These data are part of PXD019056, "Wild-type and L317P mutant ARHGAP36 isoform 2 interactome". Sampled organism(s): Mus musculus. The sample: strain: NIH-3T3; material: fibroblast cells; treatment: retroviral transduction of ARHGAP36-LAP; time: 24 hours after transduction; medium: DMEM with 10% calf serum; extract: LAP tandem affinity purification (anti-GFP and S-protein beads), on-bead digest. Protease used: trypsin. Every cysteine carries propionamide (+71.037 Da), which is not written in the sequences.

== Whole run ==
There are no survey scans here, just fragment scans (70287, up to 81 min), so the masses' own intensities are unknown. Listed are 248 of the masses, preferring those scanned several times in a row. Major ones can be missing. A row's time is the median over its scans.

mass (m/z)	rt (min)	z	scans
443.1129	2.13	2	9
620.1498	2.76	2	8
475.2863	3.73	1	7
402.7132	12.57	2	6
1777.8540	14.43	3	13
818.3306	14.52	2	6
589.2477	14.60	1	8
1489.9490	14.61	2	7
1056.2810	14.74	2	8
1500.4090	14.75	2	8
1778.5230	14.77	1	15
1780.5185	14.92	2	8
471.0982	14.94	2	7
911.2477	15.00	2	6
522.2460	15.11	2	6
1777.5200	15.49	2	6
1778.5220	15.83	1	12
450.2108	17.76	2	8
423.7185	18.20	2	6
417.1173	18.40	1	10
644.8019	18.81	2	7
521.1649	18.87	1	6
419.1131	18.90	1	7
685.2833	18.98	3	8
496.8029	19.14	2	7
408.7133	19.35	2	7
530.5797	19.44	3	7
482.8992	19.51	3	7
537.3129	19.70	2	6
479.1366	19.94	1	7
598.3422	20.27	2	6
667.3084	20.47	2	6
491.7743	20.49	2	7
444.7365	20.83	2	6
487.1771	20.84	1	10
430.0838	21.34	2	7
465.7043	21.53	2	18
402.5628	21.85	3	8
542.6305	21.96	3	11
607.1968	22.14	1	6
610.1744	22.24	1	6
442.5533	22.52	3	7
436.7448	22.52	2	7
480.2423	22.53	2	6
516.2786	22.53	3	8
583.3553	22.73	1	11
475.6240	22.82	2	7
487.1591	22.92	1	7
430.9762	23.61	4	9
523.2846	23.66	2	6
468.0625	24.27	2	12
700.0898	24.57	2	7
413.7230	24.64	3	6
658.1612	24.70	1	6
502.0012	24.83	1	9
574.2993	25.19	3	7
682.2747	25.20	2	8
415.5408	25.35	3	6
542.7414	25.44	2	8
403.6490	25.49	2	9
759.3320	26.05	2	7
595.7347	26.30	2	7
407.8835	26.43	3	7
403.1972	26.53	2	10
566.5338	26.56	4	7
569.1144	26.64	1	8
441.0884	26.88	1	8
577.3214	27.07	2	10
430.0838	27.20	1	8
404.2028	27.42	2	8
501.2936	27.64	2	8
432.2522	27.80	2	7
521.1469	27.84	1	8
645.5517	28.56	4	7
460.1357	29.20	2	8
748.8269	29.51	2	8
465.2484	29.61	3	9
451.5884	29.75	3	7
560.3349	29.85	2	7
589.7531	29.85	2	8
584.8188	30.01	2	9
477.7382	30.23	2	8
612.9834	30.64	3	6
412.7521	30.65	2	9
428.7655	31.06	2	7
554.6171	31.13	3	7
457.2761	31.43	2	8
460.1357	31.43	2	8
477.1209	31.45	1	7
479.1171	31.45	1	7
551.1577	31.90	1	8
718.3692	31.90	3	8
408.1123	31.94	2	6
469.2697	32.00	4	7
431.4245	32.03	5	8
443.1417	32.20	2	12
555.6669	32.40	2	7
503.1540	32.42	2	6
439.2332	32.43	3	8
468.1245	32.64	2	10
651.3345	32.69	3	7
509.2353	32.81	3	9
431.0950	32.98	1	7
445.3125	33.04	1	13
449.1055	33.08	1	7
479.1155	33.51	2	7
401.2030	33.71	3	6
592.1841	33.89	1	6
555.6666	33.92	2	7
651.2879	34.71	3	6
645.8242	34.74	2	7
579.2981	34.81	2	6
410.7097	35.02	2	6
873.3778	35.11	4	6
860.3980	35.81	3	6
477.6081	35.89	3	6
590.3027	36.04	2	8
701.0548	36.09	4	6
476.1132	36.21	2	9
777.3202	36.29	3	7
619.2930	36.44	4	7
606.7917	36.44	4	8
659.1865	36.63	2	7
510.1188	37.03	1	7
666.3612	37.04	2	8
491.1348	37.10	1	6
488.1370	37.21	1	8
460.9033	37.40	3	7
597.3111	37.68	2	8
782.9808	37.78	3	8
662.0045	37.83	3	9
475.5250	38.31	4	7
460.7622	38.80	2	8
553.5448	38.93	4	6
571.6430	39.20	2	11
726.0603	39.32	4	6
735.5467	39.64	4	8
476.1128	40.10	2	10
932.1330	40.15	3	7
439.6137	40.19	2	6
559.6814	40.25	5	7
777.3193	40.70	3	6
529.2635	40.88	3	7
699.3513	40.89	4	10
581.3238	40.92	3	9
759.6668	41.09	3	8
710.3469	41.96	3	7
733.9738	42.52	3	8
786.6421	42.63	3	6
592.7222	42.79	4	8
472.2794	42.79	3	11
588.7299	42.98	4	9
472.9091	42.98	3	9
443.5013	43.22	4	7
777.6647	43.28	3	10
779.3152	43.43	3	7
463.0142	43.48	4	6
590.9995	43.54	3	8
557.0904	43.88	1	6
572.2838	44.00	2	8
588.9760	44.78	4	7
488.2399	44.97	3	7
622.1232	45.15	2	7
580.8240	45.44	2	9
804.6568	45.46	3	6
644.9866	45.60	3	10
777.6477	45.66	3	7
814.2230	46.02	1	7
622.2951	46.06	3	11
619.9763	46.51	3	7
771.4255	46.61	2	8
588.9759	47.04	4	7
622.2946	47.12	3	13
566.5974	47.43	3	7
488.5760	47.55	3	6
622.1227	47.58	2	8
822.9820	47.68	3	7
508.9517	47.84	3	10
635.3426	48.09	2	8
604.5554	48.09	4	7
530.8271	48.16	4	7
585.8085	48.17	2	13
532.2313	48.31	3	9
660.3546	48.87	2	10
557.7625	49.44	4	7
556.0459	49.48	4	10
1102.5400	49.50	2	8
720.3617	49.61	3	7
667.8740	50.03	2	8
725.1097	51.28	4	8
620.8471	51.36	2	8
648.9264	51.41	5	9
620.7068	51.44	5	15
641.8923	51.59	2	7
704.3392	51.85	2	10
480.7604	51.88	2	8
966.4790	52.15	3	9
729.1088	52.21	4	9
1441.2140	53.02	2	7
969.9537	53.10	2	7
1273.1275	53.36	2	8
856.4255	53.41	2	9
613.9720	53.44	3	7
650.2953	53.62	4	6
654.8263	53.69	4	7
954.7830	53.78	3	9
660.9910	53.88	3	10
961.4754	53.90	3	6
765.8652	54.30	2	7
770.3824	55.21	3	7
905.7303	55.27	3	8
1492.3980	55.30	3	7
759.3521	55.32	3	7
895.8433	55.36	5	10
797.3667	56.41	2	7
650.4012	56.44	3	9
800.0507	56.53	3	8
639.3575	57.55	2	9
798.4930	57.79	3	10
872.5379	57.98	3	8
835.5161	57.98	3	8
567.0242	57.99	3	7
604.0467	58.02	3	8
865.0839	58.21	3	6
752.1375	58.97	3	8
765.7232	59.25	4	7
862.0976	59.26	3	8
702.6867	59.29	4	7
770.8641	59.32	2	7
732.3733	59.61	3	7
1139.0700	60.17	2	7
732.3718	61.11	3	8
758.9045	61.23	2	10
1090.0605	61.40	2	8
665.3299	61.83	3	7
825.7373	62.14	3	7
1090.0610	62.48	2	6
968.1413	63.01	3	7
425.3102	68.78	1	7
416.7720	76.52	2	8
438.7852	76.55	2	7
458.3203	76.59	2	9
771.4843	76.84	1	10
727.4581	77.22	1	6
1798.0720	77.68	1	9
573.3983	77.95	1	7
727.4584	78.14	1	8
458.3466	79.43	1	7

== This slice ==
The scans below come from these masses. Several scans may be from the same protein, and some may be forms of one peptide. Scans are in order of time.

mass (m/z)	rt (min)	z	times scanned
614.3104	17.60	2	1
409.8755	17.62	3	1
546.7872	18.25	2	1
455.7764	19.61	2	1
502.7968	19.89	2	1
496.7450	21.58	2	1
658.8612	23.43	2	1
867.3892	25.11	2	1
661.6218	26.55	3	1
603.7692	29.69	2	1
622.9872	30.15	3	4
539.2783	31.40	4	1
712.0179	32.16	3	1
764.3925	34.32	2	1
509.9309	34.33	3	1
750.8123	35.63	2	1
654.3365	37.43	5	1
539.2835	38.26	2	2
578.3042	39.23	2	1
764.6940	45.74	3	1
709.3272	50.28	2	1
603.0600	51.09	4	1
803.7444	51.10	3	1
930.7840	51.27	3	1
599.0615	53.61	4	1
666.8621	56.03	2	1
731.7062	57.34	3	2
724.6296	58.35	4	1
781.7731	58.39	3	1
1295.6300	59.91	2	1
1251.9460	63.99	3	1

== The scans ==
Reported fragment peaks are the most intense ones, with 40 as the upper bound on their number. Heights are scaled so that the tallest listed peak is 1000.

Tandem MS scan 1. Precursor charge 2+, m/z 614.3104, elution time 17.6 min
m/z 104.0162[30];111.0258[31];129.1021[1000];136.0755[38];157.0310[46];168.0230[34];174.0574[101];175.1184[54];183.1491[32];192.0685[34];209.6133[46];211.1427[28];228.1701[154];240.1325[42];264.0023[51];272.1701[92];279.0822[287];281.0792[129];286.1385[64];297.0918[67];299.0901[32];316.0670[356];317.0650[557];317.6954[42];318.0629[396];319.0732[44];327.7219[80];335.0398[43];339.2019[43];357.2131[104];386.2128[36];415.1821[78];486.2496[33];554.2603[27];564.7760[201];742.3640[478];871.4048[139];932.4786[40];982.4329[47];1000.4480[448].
Peak labels: 175.1184: y1, 272.1701: y2, 386.2128: y3, 742.3640: y6, 871.4048: y7, 1000.4480: y8, 564.7760: y9++, 228.1701: b2, 357.2131: b3, 486.2496: b4, 982.4329: y8-H2O, 211.1427: b2-NH3, 339.2019: b3-H2O
Best candidate: VKEEPQMNPR
Confidence: 99%

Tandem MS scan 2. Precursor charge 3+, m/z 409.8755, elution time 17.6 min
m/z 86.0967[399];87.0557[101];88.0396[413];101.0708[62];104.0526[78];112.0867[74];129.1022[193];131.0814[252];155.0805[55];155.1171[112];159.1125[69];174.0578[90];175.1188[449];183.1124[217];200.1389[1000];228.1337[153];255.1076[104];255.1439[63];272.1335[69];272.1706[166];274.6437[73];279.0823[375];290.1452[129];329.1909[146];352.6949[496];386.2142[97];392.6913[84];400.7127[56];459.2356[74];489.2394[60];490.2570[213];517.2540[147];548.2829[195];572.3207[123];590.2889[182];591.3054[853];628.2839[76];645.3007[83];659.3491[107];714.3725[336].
Same neutral mass as scan 1, in a different charge state and at about the same time. Recurring here: that scan's y1, y2 and y3.
Peak labels: 175.1188: y1, 272.1706: y2, 386.2142: y3, 517.2540: y4, 255.1439: y2-NH3, 628.2839: y5-NH3, 87.0557: immonium N, 101.0708: immonium Q, 104.0526: immonium M, 112.0867: immonium R-NH3
Best candidate: VKEEPQMNPR
Confidence: 90%

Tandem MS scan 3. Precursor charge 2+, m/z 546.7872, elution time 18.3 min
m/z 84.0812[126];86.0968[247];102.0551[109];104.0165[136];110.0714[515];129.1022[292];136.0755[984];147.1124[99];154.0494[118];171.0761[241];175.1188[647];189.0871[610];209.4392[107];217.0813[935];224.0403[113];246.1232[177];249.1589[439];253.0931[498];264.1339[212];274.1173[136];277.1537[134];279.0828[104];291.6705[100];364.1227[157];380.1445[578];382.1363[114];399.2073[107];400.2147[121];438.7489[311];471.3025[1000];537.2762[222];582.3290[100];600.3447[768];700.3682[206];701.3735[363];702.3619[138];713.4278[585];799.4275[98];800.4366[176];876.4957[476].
Peak labels: 175.1188: y1, 471.3025: y4, 600.3447: y5, 713.4278: y6, 876.4957: y7, 438.7489: y7++, 217.0813: b2, 380.1445: b3, 582.3290: y5-H2O, 291.6705: y5-H2O++, 189.0871: a2, 249.1589: internal YI-CO, 277.1537: internal YI, 84.0812: immonium K-NH3, 86.0968: immonium L/I, 102.0551: immonium E, 136.0755: immonium Y
Best candidate: SEYIEPAKR
Confidence: 99%

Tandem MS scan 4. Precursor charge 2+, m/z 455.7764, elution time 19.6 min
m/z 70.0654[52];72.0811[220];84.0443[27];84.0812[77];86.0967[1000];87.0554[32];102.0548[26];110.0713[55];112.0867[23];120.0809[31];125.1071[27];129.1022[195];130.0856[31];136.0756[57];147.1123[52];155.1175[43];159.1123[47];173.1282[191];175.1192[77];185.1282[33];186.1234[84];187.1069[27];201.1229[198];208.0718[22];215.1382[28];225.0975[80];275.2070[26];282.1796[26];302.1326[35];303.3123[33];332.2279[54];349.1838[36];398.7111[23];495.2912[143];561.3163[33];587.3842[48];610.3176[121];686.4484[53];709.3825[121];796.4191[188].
Peak labels: 175.1192: y1, 587.3842: y5, 686.4484: y6, 225.0975: b2, 215.1382: internal IT, 72.0811: immonium V, 86.0967: immonium L/I, 110.0713: immonium H, 112.0867: immonium R-NH3
Best candidate: SHVVVITR
Confidence: 90%
Probable second peptide in the scan: LSVDYGKK (2+, m/z 455.25): 147.1123: y1, 201.1229: b2, 275.2070: y2, 332.2279: y3, 495.2912: y4, 610.3176: y5, 796.4191: y7

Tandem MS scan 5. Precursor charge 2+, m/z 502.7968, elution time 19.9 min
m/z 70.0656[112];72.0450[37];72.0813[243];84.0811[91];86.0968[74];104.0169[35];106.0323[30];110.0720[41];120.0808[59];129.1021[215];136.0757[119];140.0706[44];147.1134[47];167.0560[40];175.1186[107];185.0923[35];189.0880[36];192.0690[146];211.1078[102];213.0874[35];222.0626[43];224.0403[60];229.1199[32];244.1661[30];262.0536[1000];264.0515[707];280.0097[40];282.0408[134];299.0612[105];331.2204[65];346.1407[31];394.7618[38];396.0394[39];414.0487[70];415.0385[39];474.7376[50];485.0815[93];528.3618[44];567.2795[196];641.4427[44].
Peak labels: 147.1134: y1, 244.1661: y2, 528.3618: y4, 641.4427: y5, 394.7618: y6++, 129.1021: y1-H2O, 346.1407: b3-H2O, 189.0880: a2, 70.0656: immonium P, 84.0811: immonium K-NH3, 86.0968: immonium L/I, 120.0808: immonium F
Best candidate: DTFLKRPK
Confidence: 90%

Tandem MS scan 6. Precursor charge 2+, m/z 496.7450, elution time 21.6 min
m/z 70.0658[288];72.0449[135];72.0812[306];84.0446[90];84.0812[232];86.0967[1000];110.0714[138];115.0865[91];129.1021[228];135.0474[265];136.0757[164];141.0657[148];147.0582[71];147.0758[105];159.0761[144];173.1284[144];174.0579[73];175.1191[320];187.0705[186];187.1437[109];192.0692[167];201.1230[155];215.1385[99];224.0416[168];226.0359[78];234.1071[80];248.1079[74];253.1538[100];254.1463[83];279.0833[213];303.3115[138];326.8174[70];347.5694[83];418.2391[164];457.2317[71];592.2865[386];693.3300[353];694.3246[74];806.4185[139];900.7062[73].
Peak labels: 175.1191: y1, 418.2391: y4, 592.2865: y5, 693.3300: y6, 806.4185: y7, 187.0705: b2, 159.0761: a2, 187.1437: internal LT-CO, 215.1385: internal LT, 72.0812: immonium V, 86.0967: immonium L/I
Best candidate: ADLTCSGVR
Confidence: 99%

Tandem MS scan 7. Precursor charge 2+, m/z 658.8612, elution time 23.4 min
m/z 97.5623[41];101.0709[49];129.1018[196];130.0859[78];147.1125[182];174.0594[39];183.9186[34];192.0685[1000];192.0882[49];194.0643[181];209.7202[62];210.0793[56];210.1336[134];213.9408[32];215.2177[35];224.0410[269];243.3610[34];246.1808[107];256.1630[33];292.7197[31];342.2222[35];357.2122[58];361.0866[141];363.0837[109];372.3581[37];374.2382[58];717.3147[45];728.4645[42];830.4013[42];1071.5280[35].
Peak labels: 147.1125: y1, 246.1808: y2, 374.2382: y3, 728.4645: y6, 717.3147: b7, 830.4013: b8, 129.1018: y1-H2O, 130.0859: y1-NH3, 357.2122: y3-NH3, 101.0709: immonium Q
Best candidate: GSSNDKQLLQVK
Confidence: 99%

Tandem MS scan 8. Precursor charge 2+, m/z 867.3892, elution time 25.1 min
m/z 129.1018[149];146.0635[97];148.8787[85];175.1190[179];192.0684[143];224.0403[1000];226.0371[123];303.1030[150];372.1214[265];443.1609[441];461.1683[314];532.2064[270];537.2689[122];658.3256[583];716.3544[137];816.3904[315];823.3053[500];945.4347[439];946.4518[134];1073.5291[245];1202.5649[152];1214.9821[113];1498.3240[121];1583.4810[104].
Peak labels: 175.1190: y1, 658.3256: y7, 816.3904: y9, 945.4347: y10, 1073.5291: y11, 537.2689: y11++, 1202.5649: y12, 303.1030: b2, 461.1683: b4, 532.2064: b5, 372.1214: b3-H2O, 443.1609: b4-H2O, 146.0635: a1
Best candidate: (+42.01)-MESAAEKEGTPGGGSQR
Confidence: 99%

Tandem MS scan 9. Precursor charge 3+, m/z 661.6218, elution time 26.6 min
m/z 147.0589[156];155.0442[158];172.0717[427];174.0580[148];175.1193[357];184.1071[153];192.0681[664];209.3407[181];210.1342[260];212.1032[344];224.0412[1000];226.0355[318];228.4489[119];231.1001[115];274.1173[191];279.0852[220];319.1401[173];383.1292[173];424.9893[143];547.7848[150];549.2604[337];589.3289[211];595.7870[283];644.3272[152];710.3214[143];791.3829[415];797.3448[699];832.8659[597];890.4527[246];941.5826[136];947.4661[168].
Peak labels: 175.1193: y1, 595.7870: y9++, 710.3214: y11++, 797.3448: y12++, 832.8659: y13++, 172.0717: b2, 319.1401: b3, 155.0442: b2-NH3
Best candidate: GNFACNDQSENRWQSR
Confidence: 90%

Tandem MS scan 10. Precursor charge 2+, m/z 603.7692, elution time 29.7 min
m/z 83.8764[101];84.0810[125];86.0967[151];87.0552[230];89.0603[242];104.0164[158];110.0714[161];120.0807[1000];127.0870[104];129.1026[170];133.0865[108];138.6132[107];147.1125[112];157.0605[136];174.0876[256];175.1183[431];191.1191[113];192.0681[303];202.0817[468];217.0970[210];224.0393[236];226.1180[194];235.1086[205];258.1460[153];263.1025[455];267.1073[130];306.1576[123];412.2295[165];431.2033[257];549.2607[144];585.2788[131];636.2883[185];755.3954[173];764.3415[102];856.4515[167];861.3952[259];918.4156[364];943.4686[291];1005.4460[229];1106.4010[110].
Peak labels: 175.1183: y1, 306.1576: y2, 549.2607: y4, 636.2883: y5, 764.3415: y6, 861.3952: y7, 431.2033: y7++, 918.4156: y8, 1005.4460: y9, 202.0817: b2, 87.0552: a1, 174.0876: a2
Best candidate: NSSGPQSGWMR
Confidence: 99%

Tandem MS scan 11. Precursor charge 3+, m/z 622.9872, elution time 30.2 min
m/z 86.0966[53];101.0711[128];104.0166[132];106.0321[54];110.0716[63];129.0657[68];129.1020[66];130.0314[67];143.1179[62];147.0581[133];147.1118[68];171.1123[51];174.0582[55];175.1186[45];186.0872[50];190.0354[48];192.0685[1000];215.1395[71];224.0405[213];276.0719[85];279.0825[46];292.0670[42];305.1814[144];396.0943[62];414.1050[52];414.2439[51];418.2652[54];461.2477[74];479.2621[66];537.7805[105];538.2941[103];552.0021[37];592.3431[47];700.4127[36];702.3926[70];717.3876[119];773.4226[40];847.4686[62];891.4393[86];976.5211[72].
Peak labels: 147.1118: y1, 305.1814: y3, 418.2652: y4, 717.3876: y7, 891.4393: y8, 479.2621: b4, 592.3431: b5, 976.5211: b9, 129.1020: y1-H2O, 461.2477: b4-H2O, 702.3926: b6-H2O, 773.4226: b7-H2O, 215.1395: a2, 86.0966: immonium L/I, 101.0711: immonium Q, 110.0716: immonium H
Best candidate: EIVHIQAGQCGNQIGTK
Confidence: 90%

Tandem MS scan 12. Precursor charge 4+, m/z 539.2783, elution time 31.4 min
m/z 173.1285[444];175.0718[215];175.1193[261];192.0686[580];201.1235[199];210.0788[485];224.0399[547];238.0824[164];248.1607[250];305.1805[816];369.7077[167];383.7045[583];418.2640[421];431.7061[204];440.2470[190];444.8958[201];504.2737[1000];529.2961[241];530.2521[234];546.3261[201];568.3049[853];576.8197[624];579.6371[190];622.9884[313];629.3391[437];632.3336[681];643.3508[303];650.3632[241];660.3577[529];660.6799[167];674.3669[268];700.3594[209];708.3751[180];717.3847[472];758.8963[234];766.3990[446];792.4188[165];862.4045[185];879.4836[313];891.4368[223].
Compared with scan 11, this peptide measures about 287.14 Da heavier. Recurring here: that scan's y3, y4, y7 and y8. Moved by the same mass: scan 11's b4 to 766.3990 (b6 here), b5 to 879.4836 (b7 here).
Peak labels: 248.1607: y2, 305.1805: y3, 418.2640: y4, 546.3261: y5, 660.3577: y6, 717.3847: y7, 891.4368: y8, 622.9884: y17+++, 629.3391: b5, 766.3990: b6, 383.7045: b6++, 879.4836: b7, 440.2470: b7++, 504.2737: b8++, 568.3049: b10++, 632.3336: b11++, 201.1235: y4-NH3++, 529.2961: y5-NH3, 700.3594: y7-NH3, 530.2521: y10-NH3++
Best candidate: MREIVHIQAGQCGNQIGTK
Confidence: 99%

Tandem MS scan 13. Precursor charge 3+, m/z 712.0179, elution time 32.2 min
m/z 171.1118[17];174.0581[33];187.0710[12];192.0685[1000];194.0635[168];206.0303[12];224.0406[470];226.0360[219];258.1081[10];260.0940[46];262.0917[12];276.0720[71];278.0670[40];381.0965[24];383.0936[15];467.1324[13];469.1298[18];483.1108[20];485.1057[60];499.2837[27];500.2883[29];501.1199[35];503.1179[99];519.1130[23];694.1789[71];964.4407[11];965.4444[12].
Peak labels: 171.1118: b2
Best candidate: VAEGSSEGATANIEAYRPSPK
Confidence: 60%

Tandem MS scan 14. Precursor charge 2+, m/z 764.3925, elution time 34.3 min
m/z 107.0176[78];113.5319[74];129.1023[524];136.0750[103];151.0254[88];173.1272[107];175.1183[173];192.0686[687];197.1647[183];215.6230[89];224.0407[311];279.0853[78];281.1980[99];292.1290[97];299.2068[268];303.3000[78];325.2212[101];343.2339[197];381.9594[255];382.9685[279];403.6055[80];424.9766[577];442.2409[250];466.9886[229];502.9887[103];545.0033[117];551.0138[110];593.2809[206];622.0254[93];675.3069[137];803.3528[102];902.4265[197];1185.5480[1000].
Peak labels: 175.1183: y1, 675.3069: y5, 803.3528: y6, 902.4265: y7, 1185.5480: y10, 593.2809: y10++, 343.2339: b3, 325.2212: b3-H2O, 136.0750: immonium Y
Best candidate: KTLPADVQSYYSR
Confidence: 90%

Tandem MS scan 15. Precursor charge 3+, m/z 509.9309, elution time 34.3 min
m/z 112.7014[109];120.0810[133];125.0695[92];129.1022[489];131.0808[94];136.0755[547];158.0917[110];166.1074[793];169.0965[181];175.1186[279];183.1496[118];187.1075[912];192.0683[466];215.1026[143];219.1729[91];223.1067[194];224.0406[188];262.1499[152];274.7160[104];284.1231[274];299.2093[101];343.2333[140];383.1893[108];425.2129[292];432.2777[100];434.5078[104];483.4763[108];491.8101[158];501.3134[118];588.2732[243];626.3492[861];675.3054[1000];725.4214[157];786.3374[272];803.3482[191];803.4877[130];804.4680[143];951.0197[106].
The same neutral mass as scan 14, in a different charge state and at about the same time. Recurring here: that scan's b3, y1 and y5.
Peak labels: 175.1186: y1, 262.1499: y2, 425.2129: y3, 588.2732: y4, 675.3054: y5, 343.2333: b3, 626.3492: b6, 725.4214: b7, 158.0917: y1-NH3, 786.3374: y6-NH3, 169.0965: internal PA, 187.1075: internal DV-CO, 215.1026: internal DV, 284.1231: internal PAD, 383.1893: internal PADV, 136.0755: immonium Y
Best candidate: KTLPADVQSYYSR
Confidence: 99%

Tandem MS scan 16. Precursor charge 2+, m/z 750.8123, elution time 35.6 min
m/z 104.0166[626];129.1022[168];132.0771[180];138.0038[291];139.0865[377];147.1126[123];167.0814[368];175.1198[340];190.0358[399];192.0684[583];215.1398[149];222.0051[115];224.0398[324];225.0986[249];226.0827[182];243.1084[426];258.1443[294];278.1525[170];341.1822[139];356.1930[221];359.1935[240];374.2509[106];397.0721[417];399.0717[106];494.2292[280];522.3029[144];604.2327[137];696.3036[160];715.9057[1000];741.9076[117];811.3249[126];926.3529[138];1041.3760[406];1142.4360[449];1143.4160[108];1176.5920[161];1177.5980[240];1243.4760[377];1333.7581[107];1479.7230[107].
Peak labels: 147.1126: y1, 278.1525: y2, 494.2292: y4, 696.3036: y6, 811.3249: y7, 926.3529: y8, 1041.3760: y9, 1142.4360: y10, 1243.4760: y11, 258.1443: b3, 359.1935: b4, 129.1022: y1-H2O, 341.1822: b4-H2O
Best candidate: SGLTTDDDAMSEMK
Confidence: 99%

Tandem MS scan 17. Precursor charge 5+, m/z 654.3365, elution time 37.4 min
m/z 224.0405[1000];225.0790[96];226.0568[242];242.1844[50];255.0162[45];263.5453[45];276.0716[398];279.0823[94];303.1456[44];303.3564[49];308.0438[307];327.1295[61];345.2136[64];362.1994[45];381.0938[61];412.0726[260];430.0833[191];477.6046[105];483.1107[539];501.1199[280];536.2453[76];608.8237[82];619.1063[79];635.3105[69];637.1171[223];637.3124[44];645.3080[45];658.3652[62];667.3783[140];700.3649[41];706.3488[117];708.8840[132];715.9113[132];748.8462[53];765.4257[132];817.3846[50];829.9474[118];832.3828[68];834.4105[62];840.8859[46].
Peak labels: 345.2136: y3, 608.8237: y11++, 658.3652: y12++, 708.8840: y13++, 765.4257: y14++, 829.9474: y15++, 242.1844: b2, 748.8462: b14++, 700.3649: y13-NH3++
Best candidate: LKQAIEEEGGDPDNIELTVSTDTPNKKPTK
Confidence: 90%

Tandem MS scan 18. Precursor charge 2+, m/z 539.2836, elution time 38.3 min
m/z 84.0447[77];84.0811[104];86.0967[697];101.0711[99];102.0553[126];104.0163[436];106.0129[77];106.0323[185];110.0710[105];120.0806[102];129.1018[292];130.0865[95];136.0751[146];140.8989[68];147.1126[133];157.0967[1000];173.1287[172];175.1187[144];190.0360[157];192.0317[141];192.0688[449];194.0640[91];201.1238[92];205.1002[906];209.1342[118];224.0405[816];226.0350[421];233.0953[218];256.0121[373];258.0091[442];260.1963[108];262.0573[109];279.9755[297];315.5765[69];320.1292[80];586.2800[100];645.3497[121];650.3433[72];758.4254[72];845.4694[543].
Peak labels: 147.1126: y1, 260.1963: y2, 645.3497: y6, 845.4694: y8, 233.0953: b2, 320.1292: b3, 129.1018: y1-H2O, 130.0865: y1-NH3, 205.1002: a2, 84.0447: immonium E-H2O, 84.0811: immonium K-NH3, 86.0967: immonium L/I, 102.0553: immonium E
Best candidate: TMSLNAAELK
Confidence: 99%

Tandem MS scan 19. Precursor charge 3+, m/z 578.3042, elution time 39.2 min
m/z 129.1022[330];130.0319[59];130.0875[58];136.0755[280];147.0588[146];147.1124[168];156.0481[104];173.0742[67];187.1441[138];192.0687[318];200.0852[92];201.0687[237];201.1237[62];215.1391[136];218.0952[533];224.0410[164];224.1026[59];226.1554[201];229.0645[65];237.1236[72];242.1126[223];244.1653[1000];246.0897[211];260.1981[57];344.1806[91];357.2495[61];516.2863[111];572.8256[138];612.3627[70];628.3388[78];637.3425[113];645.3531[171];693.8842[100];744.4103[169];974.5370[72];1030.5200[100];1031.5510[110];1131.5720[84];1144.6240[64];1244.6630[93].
Peak labels: 147.1124: y1, 244.1653: y2, 357.2495: y3, 612.3627: y6, 974.5370: y9, 1031.5510: y10, 516.2863: y10++, 572.8256: y11++, 637.3425: y12++, 693.8842: y13++, 744.4103: y14++, 246.0897: b2, 129.1022: y1-H2O, 130.0875: y1-NH3, 226.1554: y2-H2O, 628.3388: y12-H2O++, 218.0952: a2, 187.1441: internal TL-CO, 215.1391: internal TL, 344.1806: internal TLE
Best candidate: ACTLELGPHQSPALPK
Confidence: 99%

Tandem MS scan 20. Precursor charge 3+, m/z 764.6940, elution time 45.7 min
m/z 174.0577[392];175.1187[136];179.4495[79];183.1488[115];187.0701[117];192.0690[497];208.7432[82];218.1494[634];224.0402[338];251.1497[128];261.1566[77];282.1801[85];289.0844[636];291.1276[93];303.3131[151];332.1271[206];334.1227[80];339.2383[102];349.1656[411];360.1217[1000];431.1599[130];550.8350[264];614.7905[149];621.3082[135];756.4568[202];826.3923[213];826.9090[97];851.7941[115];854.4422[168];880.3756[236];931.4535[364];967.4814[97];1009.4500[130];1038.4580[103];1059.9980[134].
Peak labels: 218.1494: y2, 880.3756: y8, 826.3923: y15++, 931.4535: y17++, 174.0577: b1, 289.0844: b2, 360.1217: b3, 431.1599: b4, 332.1271: a3, 187.0701: internal DA, 282.1801: internal API, 339.2383: internal PIK
Best candidate: (+42.01)-MDAAPIKEEGSLKSEAMEDAK
Confidence: 90%

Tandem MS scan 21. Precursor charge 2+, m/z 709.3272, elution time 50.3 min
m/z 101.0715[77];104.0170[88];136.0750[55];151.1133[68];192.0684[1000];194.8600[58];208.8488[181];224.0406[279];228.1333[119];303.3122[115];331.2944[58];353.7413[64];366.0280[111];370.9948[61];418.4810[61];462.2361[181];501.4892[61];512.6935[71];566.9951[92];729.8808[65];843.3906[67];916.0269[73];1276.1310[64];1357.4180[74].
Peak labels: 462.2361: y4, 843.3906: y7, 228.1333: b2, 136.0750: immonium Y
Best candidate: INDTMYFAPSMK
Confidence: 90%

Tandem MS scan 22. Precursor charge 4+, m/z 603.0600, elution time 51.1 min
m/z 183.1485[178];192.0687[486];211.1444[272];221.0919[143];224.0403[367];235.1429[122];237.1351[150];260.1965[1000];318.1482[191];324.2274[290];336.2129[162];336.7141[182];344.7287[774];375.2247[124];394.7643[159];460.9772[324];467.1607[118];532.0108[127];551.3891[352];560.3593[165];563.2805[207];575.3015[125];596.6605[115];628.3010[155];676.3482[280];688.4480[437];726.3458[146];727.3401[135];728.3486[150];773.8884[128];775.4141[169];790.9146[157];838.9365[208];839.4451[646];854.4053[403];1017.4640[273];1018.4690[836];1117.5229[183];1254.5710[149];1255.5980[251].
Peak labels: 260.1965: y2, 575.3015: y5, 676.3482: y6, 775.4141: y7, 318.1482: b3
Best candidate: LGM(+15.99)IVDKIDADKDGFVTEGELK
Confidence: 60%

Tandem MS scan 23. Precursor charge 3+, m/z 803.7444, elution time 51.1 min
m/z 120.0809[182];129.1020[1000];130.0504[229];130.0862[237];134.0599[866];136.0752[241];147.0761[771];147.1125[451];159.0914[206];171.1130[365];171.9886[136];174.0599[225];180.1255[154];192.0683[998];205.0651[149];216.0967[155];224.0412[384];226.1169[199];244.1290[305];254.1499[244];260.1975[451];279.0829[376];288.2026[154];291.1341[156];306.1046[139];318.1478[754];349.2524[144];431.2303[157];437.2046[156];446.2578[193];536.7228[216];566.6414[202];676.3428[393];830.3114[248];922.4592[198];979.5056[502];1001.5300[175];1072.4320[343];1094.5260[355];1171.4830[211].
Peak labels: 147.1125: y1, 260.1975: y2, 446.2578: y4, 676.3428: y6, 979.5056: y9, 1094.5260: y10, 171.1130: b2, 318.1478: b3, 431.2303: b4, 1001.5300: b9, 129.1020: y1-H2O, 130.0862: y1-NH3, 254.1499: b3-CH4SO, 120.0809: immonium F
Best candidate: LGM(+15.99)IVDKIDADKDGFVTEGELK
Confidence: 90%

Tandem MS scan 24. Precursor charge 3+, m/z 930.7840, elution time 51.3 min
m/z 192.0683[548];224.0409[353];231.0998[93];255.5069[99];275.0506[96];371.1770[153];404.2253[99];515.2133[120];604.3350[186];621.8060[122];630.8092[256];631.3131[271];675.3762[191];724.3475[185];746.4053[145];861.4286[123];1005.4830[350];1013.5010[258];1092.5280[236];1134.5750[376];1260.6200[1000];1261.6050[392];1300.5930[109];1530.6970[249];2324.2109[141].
Peak labels: 404.2253: y3, 604.3350: y5, 675.3762: y6, 746.4053: y7, 861.4286: y8, 1005.4830: y10, 1092.5280: y11, 1260.6200: y13, 630.8092: y13++, 724.3475: b7, 1013.5010: b10, 1530.6970: b14, 621.8060: y13-H2O++, 631.3131: y13++ iso1
Best candidate: LSSGEHIAAFCLTEPASGSDAASIQTR
Confidence: 90%

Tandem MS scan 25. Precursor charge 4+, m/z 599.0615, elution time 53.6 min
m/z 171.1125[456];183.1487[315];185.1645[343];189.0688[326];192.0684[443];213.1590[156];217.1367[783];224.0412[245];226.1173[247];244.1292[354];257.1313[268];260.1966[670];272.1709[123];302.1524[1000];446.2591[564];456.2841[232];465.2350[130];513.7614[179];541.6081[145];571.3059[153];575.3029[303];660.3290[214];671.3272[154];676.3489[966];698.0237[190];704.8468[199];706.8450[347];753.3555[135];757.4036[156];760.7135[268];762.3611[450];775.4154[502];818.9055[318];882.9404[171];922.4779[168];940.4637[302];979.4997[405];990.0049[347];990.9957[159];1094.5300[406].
Against scan 23, the neutral mass is about 15.99 Da lighter. Shared peaks include that scan's b2, y2, y4, y6, y9 and y10. Moved by the same mass: scan 23's b3 to 302.1524.
Peak labels: 260.1966: y2, 446.2591: y4, 575.3029: y5, 676.3489: y6, 775.4154: y7, 922.4779: y8, 979.4997: y9, 1094.5300: y10, 704.8468: y13++, 762.3611: y14++, 818.9055: y15++, 882.9404: y16++, 940.4637: y17++, 990.0049: y18++, 660.3290: y18+++, 698.0237: y19+++, 760.7135: y21+++, 171.1125: b2, 302.1524: b3, 757.4036: y7-H2O, 753.3555: y14-H2O++, 185.1645: internal IV-CO, 189.0688: internal GM, 213.1590: internal IV, 244.1292: internal DK
Best candidate: LGMIVDKIDADKDGFVTEGELK
Confidence: 99%

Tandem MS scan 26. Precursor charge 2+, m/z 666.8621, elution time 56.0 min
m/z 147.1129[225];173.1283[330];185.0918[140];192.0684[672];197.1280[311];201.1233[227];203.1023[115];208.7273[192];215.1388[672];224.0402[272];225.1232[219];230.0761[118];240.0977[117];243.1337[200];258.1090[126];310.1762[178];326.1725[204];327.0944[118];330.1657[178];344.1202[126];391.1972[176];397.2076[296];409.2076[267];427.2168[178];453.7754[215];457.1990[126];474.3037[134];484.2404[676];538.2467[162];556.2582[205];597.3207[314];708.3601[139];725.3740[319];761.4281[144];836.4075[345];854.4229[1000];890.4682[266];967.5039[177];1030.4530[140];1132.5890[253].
Peak labels: 474.3037: y4, 761.4281: y6, 890.4682: y7, 1132.5890: y9, 201.1233: b2, 330.1657: b3, 173.1283: a2
Best candidate: SIELECLSIVR
Confidence: 90%
Probable second peptide in the scan: ELTTEIDNNIEQISSYK (3+, m/z 666.33): 147.1129: y1, 243.1337: b2, 310.1762: y2, 397.2076: y3, 484.2404: y4, 597.3207: y5, 854.4229: y7, 967.5039: y8

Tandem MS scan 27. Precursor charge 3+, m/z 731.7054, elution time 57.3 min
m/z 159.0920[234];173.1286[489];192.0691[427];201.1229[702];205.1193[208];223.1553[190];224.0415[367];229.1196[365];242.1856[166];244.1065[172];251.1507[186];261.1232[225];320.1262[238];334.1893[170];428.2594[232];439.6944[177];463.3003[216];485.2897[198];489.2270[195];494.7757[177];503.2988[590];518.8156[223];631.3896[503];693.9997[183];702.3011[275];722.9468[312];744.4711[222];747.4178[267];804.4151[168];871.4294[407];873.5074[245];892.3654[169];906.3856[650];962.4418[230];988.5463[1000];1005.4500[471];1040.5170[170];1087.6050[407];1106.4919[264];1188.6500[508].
Peak labels: 503.2988: y4, 631.3896: y5, 744.4711: y6, 873.5074: y7, 988.5463: y8, 494.7757: y8++, 1087.6050: y9, 1188.6500: y10, 1040.5170: y18++, 229.1196: b2, 702.3011: b6, 906.3856: b8, 1005.4500: b9, 1106.4919: b10, 242.1856: y2-H2O, 485.2897: y4-H2O, 428.2594: y7-H2O++, 201.1229: a2, 244.1065: internal GW, 320.1262: internal DGF, 159.0920: immonium W
Best candidate: IDDDKDGFVTVDELKGWIK
Confidence: 99%

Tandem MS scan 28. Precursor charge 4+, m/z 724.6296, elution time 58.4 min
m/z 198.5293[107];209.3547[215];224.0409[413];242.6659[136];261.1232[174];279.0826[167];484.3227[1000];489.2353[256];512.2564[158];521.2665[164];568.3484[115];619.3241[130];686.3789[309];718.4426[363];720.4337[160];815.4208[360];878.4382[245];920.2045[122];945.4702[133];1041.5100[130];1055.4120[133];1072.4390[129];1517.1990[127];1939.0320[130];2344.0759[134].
Peak labels: 484.3227: y4, 242.6659: y4++, 686.3789: y6, 815.4208: y7, 1041.5100: y9, 521.2665: y9++, 512.2564: y9-H2O++, 261.1232: internal PY, 489.2353: internal PYID
Best candidate: VPDDKTINEILKPYIDPEESDPVIR
Confidence: 60%

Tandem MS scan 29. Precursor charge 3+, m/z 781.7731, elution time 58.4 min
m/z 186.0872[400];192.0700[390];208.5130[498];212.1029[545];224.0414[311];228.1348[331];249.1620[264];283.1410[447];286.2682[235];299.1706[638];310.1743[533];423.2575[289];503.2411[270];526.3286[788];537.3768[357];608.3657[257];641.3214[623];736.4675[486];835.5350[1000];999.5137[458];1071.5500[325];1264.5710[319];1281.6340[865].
Peak labels: 310.1743: y2, 423.2575: y3, 999.5137: y8, 1281.6340: y11, 641.3214: y11++, 186.0872: b2, 299.1706: b3, 526.3286: b5, 736.4675: b7, 835.5350: b8, 212.1029: internal NP, 228.1348: internal IN, 283.1410: internal PNA
Best candidate: NAIKVPIVINPNAYDNLAIYK
Confidence: 90%

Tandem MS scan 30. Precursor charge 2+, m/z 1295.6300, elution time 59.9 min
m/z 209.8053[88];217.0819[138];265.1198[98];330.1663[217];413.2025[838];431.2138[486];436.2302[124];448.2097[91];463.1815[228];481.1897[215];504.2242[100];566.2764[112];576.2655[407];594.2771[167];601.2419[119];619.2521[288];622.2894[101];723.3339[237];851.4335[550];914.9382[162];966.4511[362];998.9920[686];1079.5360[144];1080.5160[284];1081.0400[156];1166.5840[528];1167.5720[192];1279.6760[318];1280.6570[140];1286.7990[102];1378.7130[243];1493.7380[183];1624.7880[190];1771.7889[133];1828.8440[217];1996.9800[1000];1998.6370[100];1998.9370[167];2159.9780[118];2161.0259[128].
Peak labels: 436.2302: y3, 622.2894: y5, 723.3339: y6, 851.4335: y7, 1079.5360: y9, 1166.5840: y10, 1279.6760: y11, 1378.7130: y12, 1493.7380: y13, 914.9382: y16++, 1996.9800: y18, 998.9920: y18++, 1080.5160: y19++, 217.0819: b2, 330.1663: b3, 431.2138: b4, 594.2771: b5, 966.4511: b9, 1624.7880: b15, 413.2025: b4-H2O, 576.2655: b5-H2O, 566.2764: a5, 265.1198: internal TY, 504.2242: internal PAGFM, 619.2521: internal PAGFMD
Best candidate: TDITYPAGFMDVISIDKTGENFR
Confidence: 99%

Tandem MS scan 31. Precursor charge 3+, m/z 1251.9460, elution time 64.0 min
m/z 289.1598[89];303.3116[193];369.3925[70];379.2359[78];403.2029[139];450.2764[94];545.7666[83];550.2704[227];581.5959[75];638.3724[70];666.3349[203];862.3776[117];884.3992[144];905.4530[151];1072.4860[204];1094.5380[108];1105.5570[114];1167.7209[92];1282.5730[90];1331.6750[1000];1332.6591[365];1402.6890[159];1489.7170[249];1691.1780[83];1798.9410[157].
Peak labels: 289.1598: y2, 403.2029: y3, 550.2704: y4, 905.4530: y7, 1105.5570: y9, 1331.6750: y11, 666.3349: y11++, 1402.6890: y12, 1489.7170: y13, 1798.9410: y16, 862.3776: b8, 1072.4860: b10, 1332.6591: y24-H2O++
Best candidate: QMLESSGEPLPLSDQDVEPVLSAPESLQNLFNNR
Confidence: 90%

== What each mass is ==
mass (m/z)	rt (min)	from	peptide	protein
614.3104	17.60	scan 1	VKEEPQMNPR	Znhit6
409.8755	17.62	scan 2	VKEEPQMNPR	Znhit6
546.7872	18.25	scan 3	SEYIEPAKR	Virma
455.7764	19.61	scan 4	SHVVVITR	Peak1
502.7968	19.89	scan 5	DTFLKRPK	Znhit6
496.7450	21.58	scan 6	ADLTCSGVR	Znhit6
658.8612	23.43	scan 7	GSSNDKQLLQVK	Znhit6
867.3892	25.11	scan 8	(+42.01)-MESAAEKEGTPGGGSQR	Znhit6
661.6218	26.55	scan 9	GNFACNDQSENRWQSR	Scaf11
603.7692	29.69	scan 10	NSSGPQSGWMR	Scaf11
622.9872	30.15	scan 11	EIVHIQAGQCGNQIGTK	Tubb6
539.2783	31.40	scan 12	MREIVHIQAGQCGNQIGTK	Tubb6
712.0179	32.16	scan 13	VAEGSSEGATANIEAYRPSPK (uncertain)	Pdzrn3, if the peptide is right
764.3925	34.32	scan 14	KTLPADVQSYYSR	Scaf11
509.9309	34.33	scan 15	KTLPADVQSYYSR	Scaf11
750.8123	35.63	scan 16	SGLTTDDDAMSEMK	Pdzrn3
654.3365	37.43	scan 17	LKQAIEEEGGDPDNIELTVSTDTPNKKPTK	Sltm
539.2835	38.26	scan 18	TMSLNAAELK	Virma
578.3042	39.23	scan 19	ACTLELGPHQSPALPK	Farp1
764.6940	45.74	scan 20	(+42.01)-MDAAPIKEEGSLKSEAMEDAK	Znhit6
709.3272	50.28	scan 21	INDTMYFAPSMK	Naf1
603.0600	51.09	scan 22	LGM(+15.99)IVDKIDADKDGFVTEGELK (uncertain)	a variant or close relative of Calu, if the peptide is right
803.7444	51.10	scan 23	LGM(+15.99)IVDKIDADKDGFVTEGELK	a variant or close relative of Calu
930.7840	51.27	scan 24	LSSGEHIAAFCLTEPASGSDAASIQTR	Acad9
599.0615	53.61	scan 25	LGMIVDKIDADKDGFVTEGELK	a variant or close relative of Calu
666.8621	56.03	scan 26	SIELECLSIVR	Pdzrn3
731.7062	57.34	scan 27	IDDDKDGFVTVDELKGWIK	Calu
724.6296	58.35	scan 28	VPDDKTINEILKPYIDPEESDPVIR (uncertain)	Znhit6, if the peptide is right
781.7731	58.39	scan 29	NAIKVPIVINPNAYDNLAIYK	Peak1
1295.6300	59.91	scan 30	TDITYPAGFMDVISIDKTGENFR	Rps4x
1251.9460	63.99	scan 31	QMLESSGEPLPLSDQDVEPVLSAPESLQNLFNNR	Virma

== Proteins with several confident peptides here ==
- Scans 1, 2, 5, 6, 7, 8 and 20: 6 peptides of Box C/D snoRNA protein 1 (Znhit6, Q3UFB2). These scans cover residues 1-17, 169-199, 241-249, 285-292 and 438-449 of its 460 residues. Scan 28 may belong here too.
- Scans 3, 18 and 31: 3 peptides of Protein virilizer homolog (Virma, A2AIV2). These scans cover residues 1429-1438, 1481-1514 and 1605-1613 of its 1811 residues.
- Scans 4 and 29: 2 peptides of Inactive tyrosine-protein kinase PEAK1 (Peak1, Q69Z38). These scans cover residues 619-639 and 1446-1453 of its 1735 residues.
- Scans 9, 10, 14 and 15: 3 peptides of SR-related CTD-associated factor 11 (Scaf11, E9PZM7). These scans cover residues 1108-1123, 1169-1181 and 1185-1195 of its 1456 residues.
- Scans 11 and 12: 2 peptides of Tubulin beta-6 chain (Tubb6, Q922F4). These scans cover residues 1-19 of its 447 residues.
- Scans 16 and 26: 2 peptides of E3 ubiquitin-protein ligase PDZRN3 (Pdzrn3, Q69ZS0). These scans cover residues 695-705 and 952-965 of its 1063 residues. Scan 13 may belong here too.
- Scans 23, 25 and 27: 2 peptides of Calumenin (Calu, O35887) or of its close relatives. Scan 22 may belong here too.